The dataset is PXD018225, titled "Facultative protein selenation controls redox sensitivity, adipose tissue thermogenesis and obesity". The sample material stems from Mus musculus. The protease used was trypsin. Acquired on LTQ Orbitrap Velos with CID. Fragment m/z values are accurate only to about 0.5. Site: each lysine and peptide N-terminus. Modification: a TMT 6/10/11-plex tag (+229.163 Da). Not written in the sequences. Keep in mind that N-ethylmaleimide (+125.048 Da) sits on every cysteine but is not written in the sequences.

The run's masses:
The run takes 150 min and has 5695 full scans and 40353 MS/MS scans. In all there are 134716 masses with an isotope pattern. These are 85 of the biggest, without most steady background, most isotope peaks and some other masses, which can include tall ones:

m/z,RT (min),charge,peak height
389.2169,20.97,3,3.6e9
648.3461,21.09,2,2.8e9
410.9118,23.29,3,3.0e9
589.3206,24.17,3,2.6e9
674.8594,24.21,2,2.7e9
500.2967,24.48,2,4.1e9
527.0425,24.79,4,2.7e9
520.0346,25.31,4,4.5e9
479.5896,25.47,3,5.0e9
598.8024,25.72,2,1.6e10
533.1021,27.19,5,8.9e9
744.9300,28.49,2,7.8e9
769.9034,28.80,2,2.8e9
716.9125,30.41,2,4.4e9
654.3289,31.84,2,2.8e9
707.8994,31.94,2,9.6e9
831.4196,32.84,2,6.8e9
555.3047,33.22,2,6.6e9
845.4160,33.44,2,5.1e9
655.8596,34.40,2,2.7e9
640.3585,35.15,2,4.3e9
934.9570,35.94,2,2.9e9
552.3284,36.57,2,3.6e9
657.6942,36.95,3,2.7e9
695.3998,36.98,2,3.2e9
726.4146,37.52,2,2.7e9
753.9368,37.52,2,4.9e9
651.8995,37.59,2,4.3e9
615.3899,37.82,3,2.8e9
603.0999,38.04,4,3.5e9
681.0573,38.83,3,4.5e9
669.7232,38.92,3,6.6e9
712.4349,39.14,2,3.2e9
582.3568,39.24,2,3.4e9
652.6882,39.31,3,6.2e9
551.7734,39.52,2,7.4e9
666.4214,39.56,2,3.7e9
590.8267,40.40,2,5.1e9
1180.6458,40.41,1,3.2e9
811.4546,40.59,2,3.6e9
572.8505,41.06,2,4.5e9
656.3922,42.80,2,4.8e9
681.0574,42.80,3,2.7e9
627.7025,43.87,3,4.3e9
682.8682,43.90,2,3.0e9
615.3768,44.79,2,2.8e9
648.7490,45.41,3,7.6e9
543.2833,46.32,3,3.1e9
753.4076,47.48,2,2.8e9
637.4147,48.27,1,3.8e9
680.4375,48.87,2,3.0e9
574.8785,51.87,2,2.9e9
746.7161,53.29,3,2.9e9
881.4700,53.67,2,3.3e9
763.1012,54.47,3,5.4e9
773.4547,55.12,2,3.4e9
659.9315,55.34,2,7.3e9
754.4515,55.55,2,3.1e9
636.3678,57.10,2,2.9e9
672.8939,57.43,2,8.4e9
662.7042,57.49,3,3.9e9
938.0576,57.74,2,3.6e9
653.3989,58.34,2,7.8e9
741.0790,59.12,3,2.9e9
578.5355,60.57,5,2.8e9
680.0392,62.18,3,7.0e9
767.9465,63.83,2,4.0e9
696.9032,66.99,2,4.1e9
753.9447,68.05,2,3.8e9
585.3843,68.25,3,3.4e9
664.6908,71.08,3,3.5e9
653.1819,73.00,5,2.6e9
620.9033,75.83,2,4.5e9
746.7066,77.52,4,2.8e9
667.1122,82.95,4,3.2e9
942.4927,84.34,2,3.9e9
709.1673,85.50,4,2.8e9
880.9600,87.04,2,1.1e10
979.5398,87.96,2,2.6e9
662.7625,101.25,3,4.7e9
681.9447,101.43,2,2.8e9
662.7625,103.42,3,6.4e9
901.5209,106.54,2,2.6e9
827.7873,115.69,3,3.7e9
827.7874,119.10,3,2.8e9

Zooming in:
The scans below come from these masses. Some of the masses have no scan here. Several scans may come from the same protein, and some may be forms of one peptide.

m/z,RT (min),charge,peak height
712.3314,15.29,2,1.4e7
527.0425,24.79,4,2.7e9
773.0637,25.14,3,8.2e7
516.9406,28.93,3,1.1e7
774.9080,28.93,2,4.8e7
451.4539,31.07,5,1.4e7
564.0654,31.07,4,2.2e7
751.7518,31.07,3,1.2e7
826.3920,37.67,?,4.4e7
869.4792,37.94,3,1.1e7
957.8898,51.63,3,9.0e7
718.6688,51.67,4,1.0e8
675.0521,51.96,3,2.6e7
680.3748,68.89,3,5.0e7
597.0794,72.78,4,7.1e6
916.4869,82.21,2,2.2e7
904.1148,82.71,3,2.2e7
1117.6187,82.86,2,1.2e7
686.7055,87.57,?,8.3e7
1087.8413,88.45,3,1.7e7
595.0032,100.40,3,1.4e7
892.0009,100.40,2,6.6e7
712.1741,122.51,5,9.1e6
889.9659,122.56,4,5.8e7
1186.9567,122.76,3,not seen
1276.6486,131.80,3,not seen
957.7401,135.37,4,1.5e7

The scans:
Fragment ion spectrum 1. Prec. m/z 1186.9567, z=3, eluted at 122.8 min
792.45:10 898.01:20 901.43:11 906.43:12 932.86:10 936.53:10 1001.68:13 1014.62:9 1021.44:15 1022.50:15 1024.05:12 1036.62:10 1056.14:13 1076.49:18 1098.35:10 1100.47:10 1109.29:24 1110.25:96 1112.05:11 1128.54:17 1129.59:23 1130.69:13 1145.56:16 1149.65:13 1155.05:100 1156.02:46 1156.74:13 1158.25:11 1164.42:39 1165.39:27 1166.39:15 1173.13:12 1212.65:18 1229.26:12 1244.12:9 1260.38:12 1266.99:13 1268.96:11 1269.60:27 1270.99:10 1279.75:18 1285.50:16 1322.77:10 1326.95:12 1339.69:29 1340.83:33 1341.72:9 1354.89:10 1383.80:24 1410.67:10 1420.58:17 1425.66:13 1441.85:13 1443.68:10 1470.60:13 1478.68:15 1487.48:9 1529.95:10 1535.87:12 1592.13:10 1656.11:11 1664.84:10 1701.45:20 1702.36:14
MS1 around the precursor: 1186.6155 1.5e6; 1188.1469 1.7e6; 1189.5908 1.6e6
Fragment matches:
ion	m/z
y10	1339.69
y13	1664.84
y20++	1268.96
y22++	1383.80
b6	906.43
b7	1021.44
y10-NH3	1322.77
Top hit: EAVFDDDMEQLRDVPIDHSDLVADLLK selected as M+2
Confidence: outside chance, 15%
Other contenders: EAVFDDDMEQ[Deamidated]LRDVPIDHSDLVADLLK selected as M+1 [outside chance, 15%]; MEEQPTQSNTLEKNEGEGPVQRQNK [outside chance, 15%]; other [uncertain, 55%]
Source protein: CLIP-associating protein 1 (Clasp1, Q80TV8), if the peptide is right

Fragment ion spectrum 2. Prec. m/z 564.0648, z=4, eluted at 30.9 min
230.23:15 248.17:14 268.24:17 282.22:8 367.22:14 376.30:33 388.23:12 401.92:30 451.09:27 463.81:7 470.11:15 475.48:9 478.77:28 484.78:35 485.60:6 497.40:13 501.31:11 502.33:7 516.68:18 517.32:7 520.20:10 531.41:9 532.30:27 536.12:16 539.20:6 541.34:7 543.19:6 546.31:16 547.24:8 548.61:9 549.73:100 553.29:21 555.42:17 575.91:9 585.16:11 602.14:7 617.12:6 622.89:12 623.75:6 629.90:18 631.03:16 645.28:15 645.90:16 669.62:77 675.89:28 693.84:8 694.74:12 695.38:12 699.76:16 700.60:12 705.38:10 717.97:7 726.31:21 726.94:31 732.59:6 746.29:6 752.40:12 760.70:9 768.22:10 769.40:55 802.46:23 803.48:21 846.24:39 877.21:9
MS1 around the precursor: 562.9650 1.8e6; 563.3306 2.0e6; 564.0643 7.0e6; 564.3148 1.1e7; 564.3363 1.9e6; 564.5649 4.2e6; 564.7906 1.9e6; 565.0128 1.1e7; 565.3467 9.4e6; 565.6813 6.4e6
Fragment matches:
ion	m/z
y3	388.23
y4	501.31
y6	705.38
y7++	401.92
y12++	846.24
b1	367.22
b3++	282.22
b7++	675.89
b8++	726.31
b8+++	484.78
b11++	877.21
y7 or y11++	802.46
Top hit: HPVSCKDTPGFIVNR
Confidence: secure, 99%
Source protein: Hydroxyacyl-coenzyme A dehydrogenase, mitochondrial (Hadh, Q61425)

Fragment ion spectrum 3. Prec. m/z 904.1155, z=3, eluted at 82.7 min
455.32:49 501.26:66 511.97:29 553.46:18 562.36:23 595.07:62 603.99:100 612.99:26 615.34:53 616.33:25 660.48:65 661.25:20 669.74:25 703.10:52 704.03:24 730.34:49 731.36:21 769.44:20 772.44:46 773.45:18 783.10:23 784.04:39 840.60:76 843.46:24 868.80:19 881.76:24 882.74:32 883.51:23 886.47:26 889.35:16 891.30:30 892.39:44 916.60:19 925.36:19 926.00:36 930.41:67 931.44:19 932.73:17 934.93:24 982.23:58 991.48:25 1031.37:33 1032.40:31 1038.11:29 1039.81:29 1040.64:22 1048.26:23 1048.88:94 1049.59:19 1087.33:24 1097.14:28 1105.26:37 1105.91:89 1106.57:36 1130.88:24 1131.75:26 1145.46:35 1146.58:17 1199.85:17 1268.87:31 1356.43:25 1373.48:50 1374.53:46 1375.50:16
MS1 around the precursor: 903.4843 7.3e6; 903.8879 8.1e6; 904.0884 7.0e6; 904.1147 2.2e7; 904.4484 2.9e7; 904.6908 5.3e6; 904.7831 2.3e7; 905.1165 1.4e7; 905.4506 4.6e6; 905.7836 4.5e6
Fragment matches:
ion	m/z
y4	501.26
y5	615.34
y6	730.34
y7	843.46
y8	930.41
y9	1031.37
y10	1145.46
y11	1373.48
b4	772.44
b5++	455.32
b6++	511.97
b7++	562.36
b8++	612.99
b11++	840.60
b13++	934.93
b14++	991.48
b15++	1048.88
b16++	1105.91
b19++	1268.87
b12++ or b5-H2O	891.30
y5 iso1	616.33
y6 iso1	731.36
b4 iso1	773.45
y8 iso1	931.44
y10 iso1	1146.58
y11 iso1	1374.53
Top hit: FYTMHLTTLCNTSLDNPTQR
Confidence: secure, 99%
Source protein: ATP synthase mitochondrial F1 complex assembly factor 2 (Atpaf2, Q91YY4)

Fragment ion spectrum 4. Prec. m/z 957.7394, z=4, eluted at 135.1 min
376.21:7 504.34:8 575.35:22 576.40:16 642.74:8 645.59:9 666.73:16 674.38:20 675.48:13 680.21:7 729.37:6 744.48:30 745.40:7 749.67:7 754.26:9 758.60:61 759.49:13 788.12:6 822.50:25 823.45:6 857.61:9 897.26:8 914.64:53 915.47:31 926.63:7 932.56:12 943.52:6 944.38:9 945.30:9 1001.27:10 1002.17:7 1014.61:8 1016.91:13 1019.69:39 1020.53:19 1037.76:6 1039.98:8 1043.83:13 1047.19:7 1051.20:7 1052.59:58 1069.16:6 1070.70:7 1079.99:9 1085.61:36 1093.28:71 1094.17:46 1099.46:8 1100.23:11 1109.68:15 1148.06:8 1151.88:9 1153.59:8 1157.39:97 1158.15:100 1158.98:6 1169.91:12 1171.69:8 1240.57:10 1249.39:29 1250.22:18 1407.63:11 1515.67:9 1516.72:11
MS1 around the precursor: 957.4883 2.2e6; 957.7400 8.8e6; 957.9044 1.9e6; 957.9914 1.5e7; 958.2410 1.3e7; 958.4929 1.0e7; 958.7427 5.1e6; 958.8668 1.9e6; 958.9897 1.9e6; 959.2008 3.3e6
Fragment matches:
ion	m/z
y1	376.21
y2	504.34
y3	575.35
y4	674.38
y10++	666.73
y12	1515.67
y12++	758.60
y13++	822.50
y16++	1001.27
y25+++	1037.76
b10++	744.48
b12++	857.61
b13++	914.64
b15++	1019.69
b16++	1093.28
b17++	1157.39
b19++	1249.39
b17-H2O++	1148.06
b19-NH3++ or b19-H2O++	1240.57
Top hit: FILDGWHEMEPENPLFQPSPSMN[Deamidated]NLVAQK
Confidence: uncertain, 50%
Other contenders: FILDGWHEMEPENPLFQPSPSMNN[Deamidated]LVAQK [uncertain, 40%]; FILDGWHEMEPENPLFQPSPSMNNLVAQ[Deamidated]K [outside chance, 5%]
The site of the modification is ambiguous.
Source protein: Hydroxyacyl-coenzyme A dehydrogenase, mitochondrial (Hadh, Q61425)

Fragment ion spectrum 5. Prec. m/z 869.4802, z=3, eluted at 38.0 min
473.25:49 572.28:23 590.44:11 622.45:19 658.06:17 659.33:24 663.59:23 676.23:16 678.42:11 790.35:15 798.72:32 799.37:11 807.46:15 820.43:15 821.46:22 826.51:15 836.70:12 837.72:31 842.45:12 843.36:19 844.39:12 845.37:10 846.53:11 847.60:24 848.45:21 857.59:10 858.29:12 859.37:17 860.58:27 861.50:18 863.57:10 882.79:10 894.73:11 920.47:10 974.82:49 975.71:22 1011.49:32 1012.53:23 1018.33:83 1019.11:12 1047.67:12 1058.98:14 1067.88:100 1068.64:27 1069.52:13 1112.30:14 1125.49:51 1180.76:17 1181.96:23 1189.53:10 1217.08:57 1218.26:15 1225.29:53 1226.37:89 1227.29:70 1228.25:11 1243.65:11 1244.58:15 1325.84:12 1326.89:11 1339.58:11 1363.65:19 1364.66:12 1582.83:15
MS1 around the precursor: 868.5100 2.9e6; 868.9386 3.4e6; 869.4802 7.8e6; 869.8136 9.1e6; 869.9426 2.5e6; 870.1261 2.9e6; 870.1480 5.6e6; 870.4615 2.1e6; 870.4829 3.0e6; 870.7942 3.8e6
Fragment matches:
ion	m/z
y11	1243.65
y11++	622.45
y12++	658.06
y15++	798.72
y17++	882.79
y19++	974.82
y21++	1067.88
y22++	1125.49
b2	473.25
b4	659.33
b6	843.36
b8	1011.49
b12	1363.65
b16++	860.58
b22++	1217.08
y4 or b3	572.28
y20++ or b19++	1018.33
p-H2O+++	863.57
b6 iso1	844.39
b8 iso1	1012.53
b12 iso1	1364.66
Top hit: QDVSPSPAPALAPASTSVEQLRR
Confidence: probable, 90%
Source protein: DENN domain-containing protein 1A (Dennd1a, Q8K382)

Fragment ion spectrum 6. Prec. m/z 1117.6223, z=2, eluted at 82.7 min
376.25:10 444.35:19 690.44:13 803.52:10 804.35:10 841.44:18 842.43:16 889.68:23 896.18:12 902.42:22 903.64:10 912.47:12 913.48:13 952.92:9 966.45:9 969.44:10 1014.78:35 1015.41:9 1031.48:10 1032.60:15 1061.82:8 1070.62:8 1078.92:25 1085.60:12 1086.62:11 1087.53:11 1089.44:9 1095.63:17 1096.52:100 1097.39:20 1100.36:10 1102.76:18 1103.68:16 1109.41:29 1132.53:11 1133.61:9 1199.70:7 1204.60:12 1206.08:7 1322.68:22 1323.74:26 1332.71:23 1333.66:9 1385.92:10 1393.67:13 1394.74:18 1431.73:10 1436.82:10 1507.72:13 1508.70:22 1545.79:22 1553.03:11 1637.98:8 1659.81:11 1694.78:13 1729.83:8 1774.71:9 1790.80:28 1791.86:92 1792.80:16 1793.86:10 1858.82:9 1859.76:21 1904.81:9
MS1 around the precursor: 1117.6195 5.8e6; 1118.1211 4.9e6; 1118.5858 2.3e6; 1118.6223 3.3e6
Fragment matches:
ion	m/z
y1	376.25
y4	690.44
y5	803.52
y6	902.42
y7	1031.48
y8	1102.76
y10	1322.68
y11	1393.67
y12	1507.72
y14	1790.80
y14++	896.18
b2	444.35
b5	841.44
b6	912.47
b7	969.44
b8	1132.53
b10	1332.71
b11	1431.73
b14	1729.83
b15	1858.82
y8-NH3	1085.60
p-NH3++	1109.41
b8 iso1	1133.61
b10 iso1	1333.66
Top hit: TLPWNAGYAEVINAEK
Confidence: secure, 99%
Source protein: Protein phosphatase 1M (Ppm1m, Q8BU27)

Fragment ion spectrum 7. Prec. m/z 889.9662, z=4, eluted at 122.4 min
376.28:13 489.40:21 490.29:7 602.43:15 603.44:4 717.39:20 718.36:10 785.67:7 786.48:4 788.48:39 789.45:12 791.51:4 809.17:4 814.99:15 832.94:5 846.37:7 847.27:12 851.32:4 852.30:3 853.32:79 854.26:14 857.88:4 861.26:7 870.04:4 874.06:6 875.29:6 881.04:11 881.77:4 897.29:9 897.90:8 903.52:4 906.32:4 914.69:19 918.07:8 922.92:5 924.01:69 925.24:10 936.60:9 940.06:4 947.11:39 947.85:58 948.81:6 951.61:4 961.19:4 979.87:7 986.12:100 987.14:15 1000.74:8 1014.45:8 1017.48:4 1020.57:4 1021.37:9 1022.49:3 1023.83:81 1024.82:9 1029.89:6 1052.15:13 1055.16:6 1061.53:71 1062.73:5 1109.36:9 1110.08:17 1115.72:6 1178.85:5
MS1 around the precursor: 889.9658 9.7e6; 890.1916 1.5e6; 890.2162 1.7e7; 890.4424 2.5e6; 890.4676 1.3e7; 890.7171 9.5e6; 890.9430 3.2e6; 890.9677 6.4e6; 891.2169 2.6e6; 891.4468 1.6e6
Fragment matches:
ion	m/z
y1	376.28
y2	489.40
y3	602.43
y4	717.39
y5	788.48
y7	1000.74
y8	1115.72
y13++	832.94
y15++	940.06
b5	791.51
b7	1021.37
b13++	897.29
b14++	947.11
b16++	1052.15
b17++	1109.36
b19+++	814.99
b20+++	853.32
b22+++	924.01
b23+++	947.85
b24+++	986.12
b25+++	1023.83
b26+++	1061.53
y2 iso1	490.29
y3 iso1	603.44
y4 iso1	718.36
y5 iso1	789.45
b7 iso1	1022.49
Top hit: EAVFDDDMEQLRDVPIDHSDLVADLLK
Confidence: secure, 99%
Source protein: CLIP-associating protein 1 (Clasp1, Q80TV8)

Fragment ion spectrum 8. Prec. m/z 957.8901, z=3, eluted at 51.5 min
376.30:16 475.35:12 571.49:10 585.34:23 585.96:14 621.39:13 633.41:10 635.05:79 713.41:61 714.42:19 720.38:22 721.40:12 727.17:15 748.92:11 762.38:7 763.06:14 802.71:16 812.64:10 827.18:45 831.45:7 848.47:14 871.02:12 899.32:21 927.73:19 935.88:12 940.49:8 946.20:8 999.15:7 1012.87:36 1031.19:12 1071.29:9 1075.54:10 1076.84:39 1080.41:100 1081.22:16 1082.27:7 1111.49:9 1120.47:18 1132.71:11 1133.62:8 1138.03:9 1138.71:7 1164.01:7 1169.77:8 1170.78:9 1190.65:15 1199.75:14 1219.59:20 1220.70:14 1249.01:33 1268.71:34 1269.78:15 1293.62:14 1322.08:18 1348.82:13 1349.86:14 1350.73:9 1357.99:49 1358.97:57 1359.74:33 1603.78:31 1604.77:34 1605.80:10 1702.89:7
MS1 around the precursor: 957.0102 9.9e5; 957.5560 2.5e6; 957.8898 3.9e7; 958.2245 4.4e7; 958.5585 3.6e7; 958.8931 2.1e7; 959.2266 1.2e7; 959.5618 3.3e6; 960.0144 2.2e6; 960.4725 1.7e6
Fragment matches:
ion	m/z
y1	376.30
y2	475.35
y4	633.41
y5	720.38
y6	848.47
y9	1075.54
y10	1132.71
y11	1219.59
y15	1603.78
y15++	802.71
y16	1702.89
y18++	1080.41
y19++	1138.03
y22++	1293.62
b5	713.41
b7	1169.77
b7++	585.34
b8	1268.71
b8++	635.05
b10++	727.17
b11++	762.38
b12++	827.18
b14++	899.32
b15++	927.73
b17++	1012.87
b18++	1076.84
b19++	1120.47
b20++	1164.01
b22++	1249.01
y6-NH3	831.45
y18-H2O++	1071.29
b9-NH3 or y12	1348.82
b5 iso1	714.42
y5 iso1	721.40
y10 iso1	1133.62
y11 iso1	1220.70
b8 iso1	1269.78
y15 iso1	1604.77
Top hit: GPLTDVKVPSAESGGGLQSSAVK
Confidence: secure, 99%
Source protein: MICOS complex subunit Mic25 (Chchd6, Q91VN4)

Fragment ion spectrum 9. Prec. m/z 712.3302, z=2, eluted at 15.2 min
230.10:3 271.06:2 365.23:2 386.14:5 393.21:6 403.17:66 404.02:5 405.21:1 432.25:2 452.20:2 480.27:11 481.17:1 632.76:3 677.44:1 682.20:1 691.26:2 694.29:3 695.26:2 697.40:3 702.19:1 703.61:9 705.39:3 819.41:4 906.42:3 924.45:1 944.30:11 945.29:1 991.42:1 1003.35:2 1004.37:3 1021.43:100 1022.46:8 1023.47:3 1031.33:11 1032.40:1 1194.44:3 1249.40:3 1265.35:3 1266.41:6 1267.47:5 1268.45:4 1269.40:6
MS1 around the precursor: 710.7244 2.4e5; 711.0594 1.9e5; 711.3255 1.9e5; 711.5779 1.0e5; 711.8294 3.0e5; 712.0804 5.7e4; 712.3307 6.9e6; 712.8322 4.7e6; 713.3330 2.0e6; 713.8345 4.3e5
Fragment matches:
ion	m/z
y2	403.17
y7	944.30
y8	1031.33
b1	393.21
b2	480.27
b4	705.39
b5	819.41
b6	906.42
b7	1021.43
b8	1249.40
y2-NH3	386.14
b7-H2O	1003.35
b7-NH3	1004.37
a1	365.23
a2	452.20
p-H2O++	703.61
y2 iso1	404.02
b2 iso1	481.17
y7 iso1	945.29
b7 iso1	1022.46
y8 iso1	1032.40
Top hit: YSPQNSDCR
Confidence: secure, 99%
Source protein: Caspase recruitment domain-containing protein 19 (Card19, Q9D1I2)

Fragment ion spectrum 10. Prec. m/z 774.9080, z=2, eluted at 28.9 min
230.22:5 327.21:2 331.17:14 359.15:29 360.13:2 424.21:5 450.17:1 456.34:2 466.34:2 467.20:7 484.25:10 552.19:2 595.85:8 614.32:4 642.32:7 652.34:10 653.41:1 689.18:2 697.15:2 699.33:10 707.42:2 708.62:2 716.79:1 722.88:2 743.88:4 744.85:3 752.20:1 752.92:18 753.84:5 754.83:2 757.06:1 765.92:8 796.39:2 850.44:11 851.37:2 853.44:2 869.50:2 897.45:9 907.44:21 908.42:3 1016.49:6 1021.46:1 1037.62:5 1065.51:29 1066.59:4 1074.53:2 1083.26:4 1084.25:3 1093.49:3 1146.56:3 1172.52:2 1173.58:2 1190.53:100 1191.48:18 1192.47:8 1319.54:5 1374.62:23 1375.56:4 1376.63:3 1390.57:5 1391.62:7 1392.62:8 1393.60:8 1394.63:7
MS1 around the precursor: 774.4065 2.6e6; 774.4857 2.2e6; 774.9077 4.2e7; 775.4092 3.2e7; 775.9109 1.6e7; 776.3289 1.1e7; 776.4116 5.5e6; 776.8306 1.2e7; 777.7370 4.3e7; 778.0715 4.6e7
Fragment matches:
ion	m/z
y4	484.25
y6	652.34
y8	850.44
y9	907.44
y10	1093.49
y11	1190.53
y11++	595.85
b1	359.15
b2	456.34
b3	642.32
b4	699.33
b5	796.39
b6	897.45
b8	1065.51
b11	1374.62
y4-NH3	467.20
y11-H2O	1172.52
a1	331.17
a3	614.32
a6	869.50
a8	1037.62
p-H2O++	765.92
b1 iso1	360.13
y6 iso1	653.41
y8 iso1	851.37
y9 iso1	908.42
b8 iso1	1066.59
y11 iso1	1191.48
b11 iso1	1375.56
Top hit: EPWGPTPAPPDR
Confidence: secure, 99%
Source protein: DENN domain-containing protein 1A (Dennd1a, Q8K382)

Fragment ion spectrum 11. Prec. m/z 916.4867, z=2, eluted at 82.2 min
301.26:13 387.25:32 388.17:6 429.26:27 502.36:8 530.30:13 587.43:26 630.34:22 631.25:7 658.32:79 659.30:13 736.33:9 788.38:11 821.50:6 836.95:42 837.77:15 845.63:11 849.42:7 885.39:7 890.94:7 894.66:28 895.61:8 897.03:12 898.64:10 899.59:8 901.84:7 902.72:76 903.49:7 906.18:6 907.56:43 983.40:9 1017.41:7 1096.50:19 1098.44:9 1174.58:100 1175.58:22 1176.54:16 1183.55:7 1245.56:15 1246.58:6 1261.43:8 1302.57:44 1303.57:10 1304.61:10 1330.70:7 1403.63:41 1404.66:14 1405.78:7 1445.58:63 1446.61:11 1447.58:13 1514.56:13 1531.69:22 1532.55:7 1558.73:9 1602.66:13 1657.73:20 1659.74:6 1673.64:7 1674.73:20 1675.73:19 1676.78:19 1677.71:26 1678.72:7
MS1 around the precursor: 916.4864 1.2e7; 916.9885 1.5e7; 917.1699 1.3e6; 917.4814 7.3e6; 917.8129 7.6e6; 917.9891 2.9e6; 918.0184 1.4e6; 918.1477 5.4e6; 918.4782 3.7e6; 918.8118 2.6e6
Fragment matches:
ion	m/z
y3	387.25
y6	736.33
y7	849.42
y9	1174.58
y10	1245.56
y11	1302.57
y12	1403.63
y13	1531.69
b1	301.26
b2	429.26
b3	530.30
b5	658.32
b7	983.40
b8	1096.50
b9	1183.55
b10	1330.70
b11	1445.58
b12	1558.73
b13	1657.73
a5	630.34
p-H2O++	907.56
y3 iso1	388.17
b5 iso1	659.30
y9 iso1	1175.58
y10 iso1	1246.58
y11 iso1	1303.57
y12 iso1	1404.66
b11 iso1	1446.61
y13 iso1	1532.55
Top hit: AQTGAPCLSFDIVR
Confidence: secure, 99%
Source protein: Glutamate-rich WD repeat-containing protein 1 (Grwd1, Q810D6)

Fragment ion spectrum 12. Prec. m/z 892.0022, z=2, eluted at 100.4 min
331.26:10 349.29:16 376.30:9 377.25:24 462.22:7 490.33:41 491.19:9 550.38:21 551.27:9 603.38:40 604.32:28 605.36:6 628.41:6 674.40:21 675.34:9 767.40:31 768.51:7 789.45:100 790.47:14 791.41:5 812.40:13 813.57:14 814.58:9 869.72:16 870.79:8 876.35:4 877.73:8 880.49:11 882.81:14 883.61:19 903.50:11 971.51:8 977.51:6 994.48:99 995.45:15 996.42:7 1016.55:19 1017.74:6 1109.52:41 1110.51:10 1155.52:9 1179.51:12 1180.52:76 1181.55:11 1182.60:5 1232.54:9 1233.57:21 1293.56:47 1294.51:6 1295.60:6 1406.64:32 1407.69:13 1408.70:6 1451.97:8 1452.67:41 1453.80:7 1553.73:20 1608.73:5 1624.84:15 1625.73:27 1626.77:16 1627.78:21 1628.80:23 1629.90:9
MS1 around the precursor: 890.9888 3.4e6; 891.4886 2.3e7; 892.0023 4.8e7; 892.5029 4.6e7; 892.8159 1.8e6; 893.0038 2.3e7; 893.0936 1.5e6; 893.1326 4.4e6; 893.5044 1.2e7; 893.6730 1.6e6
Fragment matches:
ion	m/z
y1	376.30
y2	604.32
y3	767.40
y4	880.49
y5	994.48
y6	1109.52
y7	1180.52
y8	1293.56
y9	1406.64
b1	377.25
b2	490.33
b3	603.38
b4	674.40
b5	789.45
b6	903.50
b7	1016.55
b8	1179.51
b9	1407.69
y5-NH3	977.51
a1	349.29
a2	462.22
p-H2O++	882.81
b2 iso1	491.19
y2 iso1	605.36
b4 iso1	675.34
y3 iso1	768.51
b5 iso1	790.47
y5 iso1	995.45
b7 iso1	1017.74
y6 iso1	1110.51
y7 iso1	1181.55
y8 iso1	1294.51
b9 iso1	1408.70
Top hit: FLLADNLYCK
Confidence: secure, 99%
Source protein: Prefoldin subunit 3 (Vbp1, P61759)

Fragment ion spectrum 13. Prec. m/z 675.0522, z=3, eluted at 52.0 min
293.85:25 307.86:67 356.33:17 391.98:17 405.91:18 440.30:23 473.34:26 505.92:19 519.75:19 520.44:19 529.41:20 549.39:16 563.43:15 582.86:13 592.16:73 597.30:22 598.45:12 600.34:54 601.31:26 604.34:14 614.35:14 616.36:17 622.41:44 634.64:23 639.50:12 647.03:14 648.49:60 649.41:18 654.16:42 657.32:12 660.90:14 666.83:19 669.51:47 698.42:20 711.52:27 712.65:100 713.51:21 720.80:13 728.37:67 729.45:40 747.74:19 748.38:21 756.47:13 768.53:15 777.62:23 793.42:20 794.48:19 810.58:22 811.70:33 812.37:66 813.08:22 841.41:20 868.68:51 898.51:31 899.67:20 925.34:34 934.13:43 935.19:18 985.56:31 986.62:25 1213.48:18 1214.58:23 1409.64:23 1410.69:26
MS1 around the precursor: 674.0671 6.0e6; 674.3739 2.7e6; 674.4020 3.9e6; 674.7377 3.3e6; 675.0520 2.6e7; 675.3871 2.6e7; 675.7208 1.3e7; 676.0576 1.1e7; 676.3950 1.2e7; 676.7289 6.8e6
Fragment matches:
ion	m/z
y4	529.41
y5	600.34
y6	728.37
y7	841.41
y8	898.51
y9	985.56
y10	1213.48
y11++	657.32
y12	1409.64
b3	614.35
b3++	307.86
b4++	356.33
b5++	405.91
b6++	519.75
b7++	563.43
b8++	592.16
b9++	648.49
b10++	712.65
b11++	748.38
b12++	812.37
b13++	868.68
b14++	925.34
b3-NH3	597.30
b5-NH3	793.42
b8-H2O++	582.86
b9-H2O++	639.50
b5 or y14-H2O++	810.58
y5 iso1	601.31
y6 iso1	729.45
y8 iso1	899.67
Top hit: RVEPVCSGLQAQILR
Confidence: secure, 99%
Source protein: MICOS complex subunit Mic25 (Chchd6, Q91VN4)

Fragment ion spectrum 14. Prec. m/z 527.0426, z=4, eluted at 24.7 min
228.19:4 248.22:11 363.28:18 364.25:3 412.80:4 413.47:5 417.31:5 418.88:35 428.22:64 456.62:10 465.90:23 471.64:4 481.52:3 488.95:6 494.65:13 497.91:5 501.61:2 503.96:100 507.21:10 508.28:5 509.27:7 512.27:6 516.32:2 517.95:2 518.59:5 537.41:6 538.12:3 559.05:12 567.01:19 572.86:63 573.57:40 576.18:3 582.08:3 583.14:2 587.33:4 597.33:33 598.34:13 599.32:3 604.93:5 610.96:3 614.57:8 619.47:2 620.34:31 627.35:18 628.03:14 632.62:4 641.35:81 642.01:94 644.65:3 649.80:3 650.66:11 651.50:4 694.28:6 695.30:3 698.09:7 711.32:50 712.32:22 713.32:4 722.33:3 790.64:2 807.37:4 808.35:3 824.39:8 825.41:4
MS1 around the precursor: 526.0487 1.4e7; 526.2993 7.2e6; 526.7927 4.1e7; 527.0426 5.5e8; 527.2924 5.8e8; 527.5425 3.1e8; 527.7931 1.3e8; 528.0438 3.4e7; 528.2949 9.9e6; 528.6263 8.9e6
Fragment matches: -
Top hit: none found

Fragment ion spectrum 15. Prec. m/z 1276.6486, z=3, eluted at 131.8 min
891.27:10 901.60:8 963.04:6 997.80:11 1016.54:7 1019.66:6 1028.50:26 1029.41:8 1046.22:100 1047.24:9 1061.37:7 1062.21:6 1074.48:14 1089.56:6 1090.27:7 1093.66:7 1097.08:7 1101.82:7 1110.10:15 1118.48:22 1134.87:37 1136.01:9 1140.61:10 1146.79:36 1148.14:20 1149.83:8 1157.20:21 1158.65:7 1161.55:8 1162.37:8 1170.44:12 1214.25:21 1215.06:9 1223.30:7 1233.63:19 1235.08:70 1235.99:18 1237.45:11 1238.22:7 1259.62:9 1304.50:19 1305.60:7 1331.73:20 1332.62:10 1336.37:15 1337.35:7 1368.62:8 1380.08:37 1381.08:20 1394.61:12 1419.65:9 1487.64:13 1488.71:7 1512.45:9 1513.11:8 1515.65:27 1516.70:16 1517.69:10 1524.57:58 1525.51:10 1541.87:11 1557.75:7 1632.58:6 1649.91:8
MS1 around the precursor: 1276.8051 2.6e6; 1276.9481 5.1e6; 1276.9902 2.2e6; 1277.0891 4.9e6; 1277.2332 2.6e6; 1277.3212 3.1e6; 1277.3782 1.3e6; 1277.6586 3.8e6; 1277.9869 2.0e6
Fragment matches:
ion	m/z
y6	901.60
y7	1016.54
y10	1331.73
y12	1515.65
b10	1487.64
b14++	963.04
b15++	1019.66
b17++	1157.20
b17-H2O++	1148.14
y10 iso1	1332.62
b10 iso1	1488.71
y12 iso1	1516.70
Top hit: FILDGWHEMEPENPLFQPSPSMN[Deamidated]NLVAQK
Confidence: uncertain, 40%
Other contenders: other [uncertain, 60%]
Source protein: Hydroxyacyl-coenzyme A dehydrogenase, mitochondrial (Hadh, Q61425), if the peptide is right

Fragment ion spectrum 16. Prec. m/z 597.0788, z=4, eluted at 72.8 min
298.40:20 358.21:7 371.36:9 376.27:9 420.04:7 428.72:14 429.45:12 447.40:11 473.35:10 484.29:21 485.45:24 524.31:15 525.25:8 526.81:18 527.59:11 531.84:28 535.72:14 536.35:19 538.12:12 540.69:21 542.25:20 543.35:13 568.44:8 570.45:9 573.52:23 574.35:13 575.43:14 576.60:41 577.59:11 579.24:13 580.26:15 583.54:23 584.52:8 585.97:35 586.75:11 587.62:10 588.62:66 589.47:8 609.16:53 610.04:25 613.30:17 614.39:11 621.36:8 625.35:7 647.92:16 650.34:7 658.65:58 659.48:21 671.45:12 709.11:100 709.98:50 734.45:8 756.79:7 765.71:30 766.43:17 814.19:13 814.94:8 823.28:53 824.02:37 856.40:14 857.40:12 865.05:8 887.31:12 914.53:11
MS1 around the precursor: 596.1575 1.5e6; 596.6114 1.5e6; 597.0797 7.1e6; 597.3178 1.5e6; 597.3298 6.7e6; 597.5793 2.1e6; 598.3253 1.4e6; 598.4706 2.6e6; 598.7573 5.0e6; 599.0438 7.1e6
Fragment matches:
ion	m/z
y10++	573.52
y11++	609.16
y12++	658.65
y13++	709.11
y14++	765.71
y15++	823.28
y16++	887.31
b2	358.21
b4	542.25
b5	613.30
b7	856.40
b4-H2O	524.31
b10-H2O++	576.60
Top hit: AGPSAQDLTVAAVDLLNHHAR
Confidence: secure, 99%
Source protein: Transforming growth factor-beta receptor-associated protein 1 (Tgfbrap1, Q3UR70)

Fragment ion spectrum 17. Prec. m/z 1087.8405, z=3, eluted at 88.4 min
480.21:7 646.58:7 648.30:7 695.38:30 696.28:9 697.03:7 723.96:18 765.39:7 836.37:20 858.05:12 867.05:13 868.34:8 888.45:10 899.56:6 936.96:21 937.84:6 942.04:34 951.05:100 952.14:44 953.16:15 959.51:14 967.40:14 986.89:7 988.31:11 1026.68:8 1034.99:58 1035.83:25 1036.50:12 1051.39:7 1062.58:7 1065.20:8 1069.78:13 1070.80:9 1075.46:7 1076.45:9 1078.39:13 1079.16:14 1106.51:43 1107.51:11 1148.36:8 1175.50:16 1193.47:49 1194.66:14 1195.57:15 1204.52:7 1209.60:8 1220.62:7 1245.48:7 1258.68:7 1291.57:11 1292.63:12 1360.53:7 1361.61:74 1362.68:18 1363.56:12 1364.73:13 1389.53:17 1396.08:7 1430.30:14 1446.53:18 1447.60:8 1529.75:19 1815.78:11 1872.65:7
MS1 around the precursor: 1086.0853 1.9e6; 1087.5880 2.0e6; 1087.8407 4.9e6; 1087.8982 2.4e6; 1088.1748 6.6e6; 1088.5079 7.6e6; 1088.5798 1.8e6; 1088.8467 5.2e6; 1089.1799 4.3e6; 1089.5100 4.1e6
Fragment matches:
ion	m/z
y5	648.30
y7	836.37
y8	967.40
y10	1195.57
y11	1292.63
y12	1389.53
y12++	695.38
y13	1446.53
y13++	723.96
y16++	867.05
y18++	951.05
y19++	986.89
y20++	1034.99
y21++	1078.39
y24++	1245.48
y27++	1396.08
b7	888.45
b8	959.51
b8++	480.21
b9	1106.51
b10	1193.47
b12	1361.61
b14	1529.75
b14++	765.39
b17	1815.78
b18++	936.96
b22++	1148.36
b26++	1364.73
b27++	1430.30
y16-H2O++	858.05
y18-H2O++	942.04
b10-H2O	1175.50
b17-H2O++	899.56
b23-H2O++	1204.52
b9 iso1	1107.51
b10 iso1	1194.66
b12 iso1	1362.68
y13 iso1	1447.60
Top hit: GAINMGDAFSPAPAGTQGPPPMMGMNMNNR
Confidence: secure, 99%
Source protein: Vinculin (Pspc1, Q3TEB0)

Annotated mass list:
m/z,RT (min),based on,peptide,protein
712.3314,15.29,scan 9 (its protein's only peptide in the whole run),YSPQNSDCR,Card19 (rests on one peptide)
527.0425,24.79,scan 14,not assigned,-
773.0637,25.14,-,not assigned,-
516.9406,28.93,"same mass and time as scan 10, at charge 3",EPWGPTPAPPDR,Dennd1a
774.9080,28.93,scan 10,EPWGPTPAPPDR,Dennd1a
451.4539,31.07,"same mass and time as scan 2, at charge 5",HPVSCKDTPGFIVNR,Hadh
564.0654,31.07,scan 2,HPVSCKDTPGFIVNR,Hadh
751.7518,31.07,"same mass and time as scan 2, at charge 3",HPVSCKDTPGFIVNR,Hadh
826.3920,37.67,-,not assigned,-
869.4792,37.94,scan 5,QDVSPSPAPALAPASTSVEQLRR,Dennd1a
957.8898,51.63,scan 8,GPLTDVKVPSAESGGGLQSSAVK,Chchd6
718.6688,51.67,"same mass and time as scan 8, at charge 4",GPLTDVKVPSAESGGGLQSSAVK,Chchd6
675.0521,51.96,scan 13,RVEPVCSGLQAQILR,Chchd6
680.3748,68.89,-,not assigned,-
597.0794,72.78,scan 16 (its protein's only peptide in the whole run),AGPSAQDLTVAAVDLLNHHAR,Tgfbrap1 (rests on one peptide)
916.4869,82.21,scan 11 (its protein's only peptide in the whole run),AQTGAPCLSFDIVR,Grwd1 (rests on one peptide)
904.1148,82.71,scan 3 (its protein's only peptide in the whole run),FYTMHLTTLCNTSLDNPTQR,Atpaf2 (rests on one peptide)
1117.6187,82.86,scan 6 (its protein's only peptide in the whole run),TLPWNAGYAEVINAEK,Ppm1m (rests on one peptide)
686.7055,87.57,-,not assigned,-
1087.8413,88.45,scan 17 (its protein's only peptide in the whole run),GAINMGDAFSPAPAGTQGPPPMMGMNMNNR,Pspc1 (rests on one peptide)
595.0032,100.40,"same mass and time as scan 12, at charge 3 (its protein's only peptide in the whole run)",FLLADNLYCK,Vbp1 (rests on one peptide)
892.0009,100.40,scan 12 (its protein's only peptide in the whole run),FLLADNLYCK,Vbp1 (rests on one peptide)
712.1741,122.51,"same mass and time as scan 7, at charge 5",EAVFDDDMEQLRDVPIDHSDLVADLLK,Clasp1
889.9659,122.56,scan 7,EAVFDDDMEQLRDVPIDHSDLVADLLK,Clasp1
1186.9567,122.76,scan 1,EAVFDDDMEQLRDVPIDHSDLVADLLK selected as M+2 (only a guess),"Clasp1, if the peptide is right"
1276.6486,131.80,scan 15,FILDGWHEMEPENPLFQPSPSMN[Deamidated]NLVAQK (only a guess),"Hadh, if the peptide is right"
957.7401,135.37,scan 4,FILDGWHEMEPENPLFQPSPSMN[Deamidated]NLVAQK (site uncertain),Hadh

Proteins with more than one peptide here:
- Scans 2 and 4: 2 peptides of Hydroxyacyl-coenzyme A dehydrogenase, mitochondrial (Hadh, Q61425). These scans cover residues 207-221 and 272-300 of its 314 residues. Scan 15 may belong here too.
- Scans 5 and 10: 2 peptides of DENN domain-containing protein 1A (Dennd1a, Q8K382). These scans cover residues 553-564 and 988-1010 of its 1016 residues.
- Scans 8 and 13: 2 peptides of MICOS complex subunit Mic25 (Chchd6, Q91VN4). These scans cover residues 100-122 and 230-244 of its 273 residues.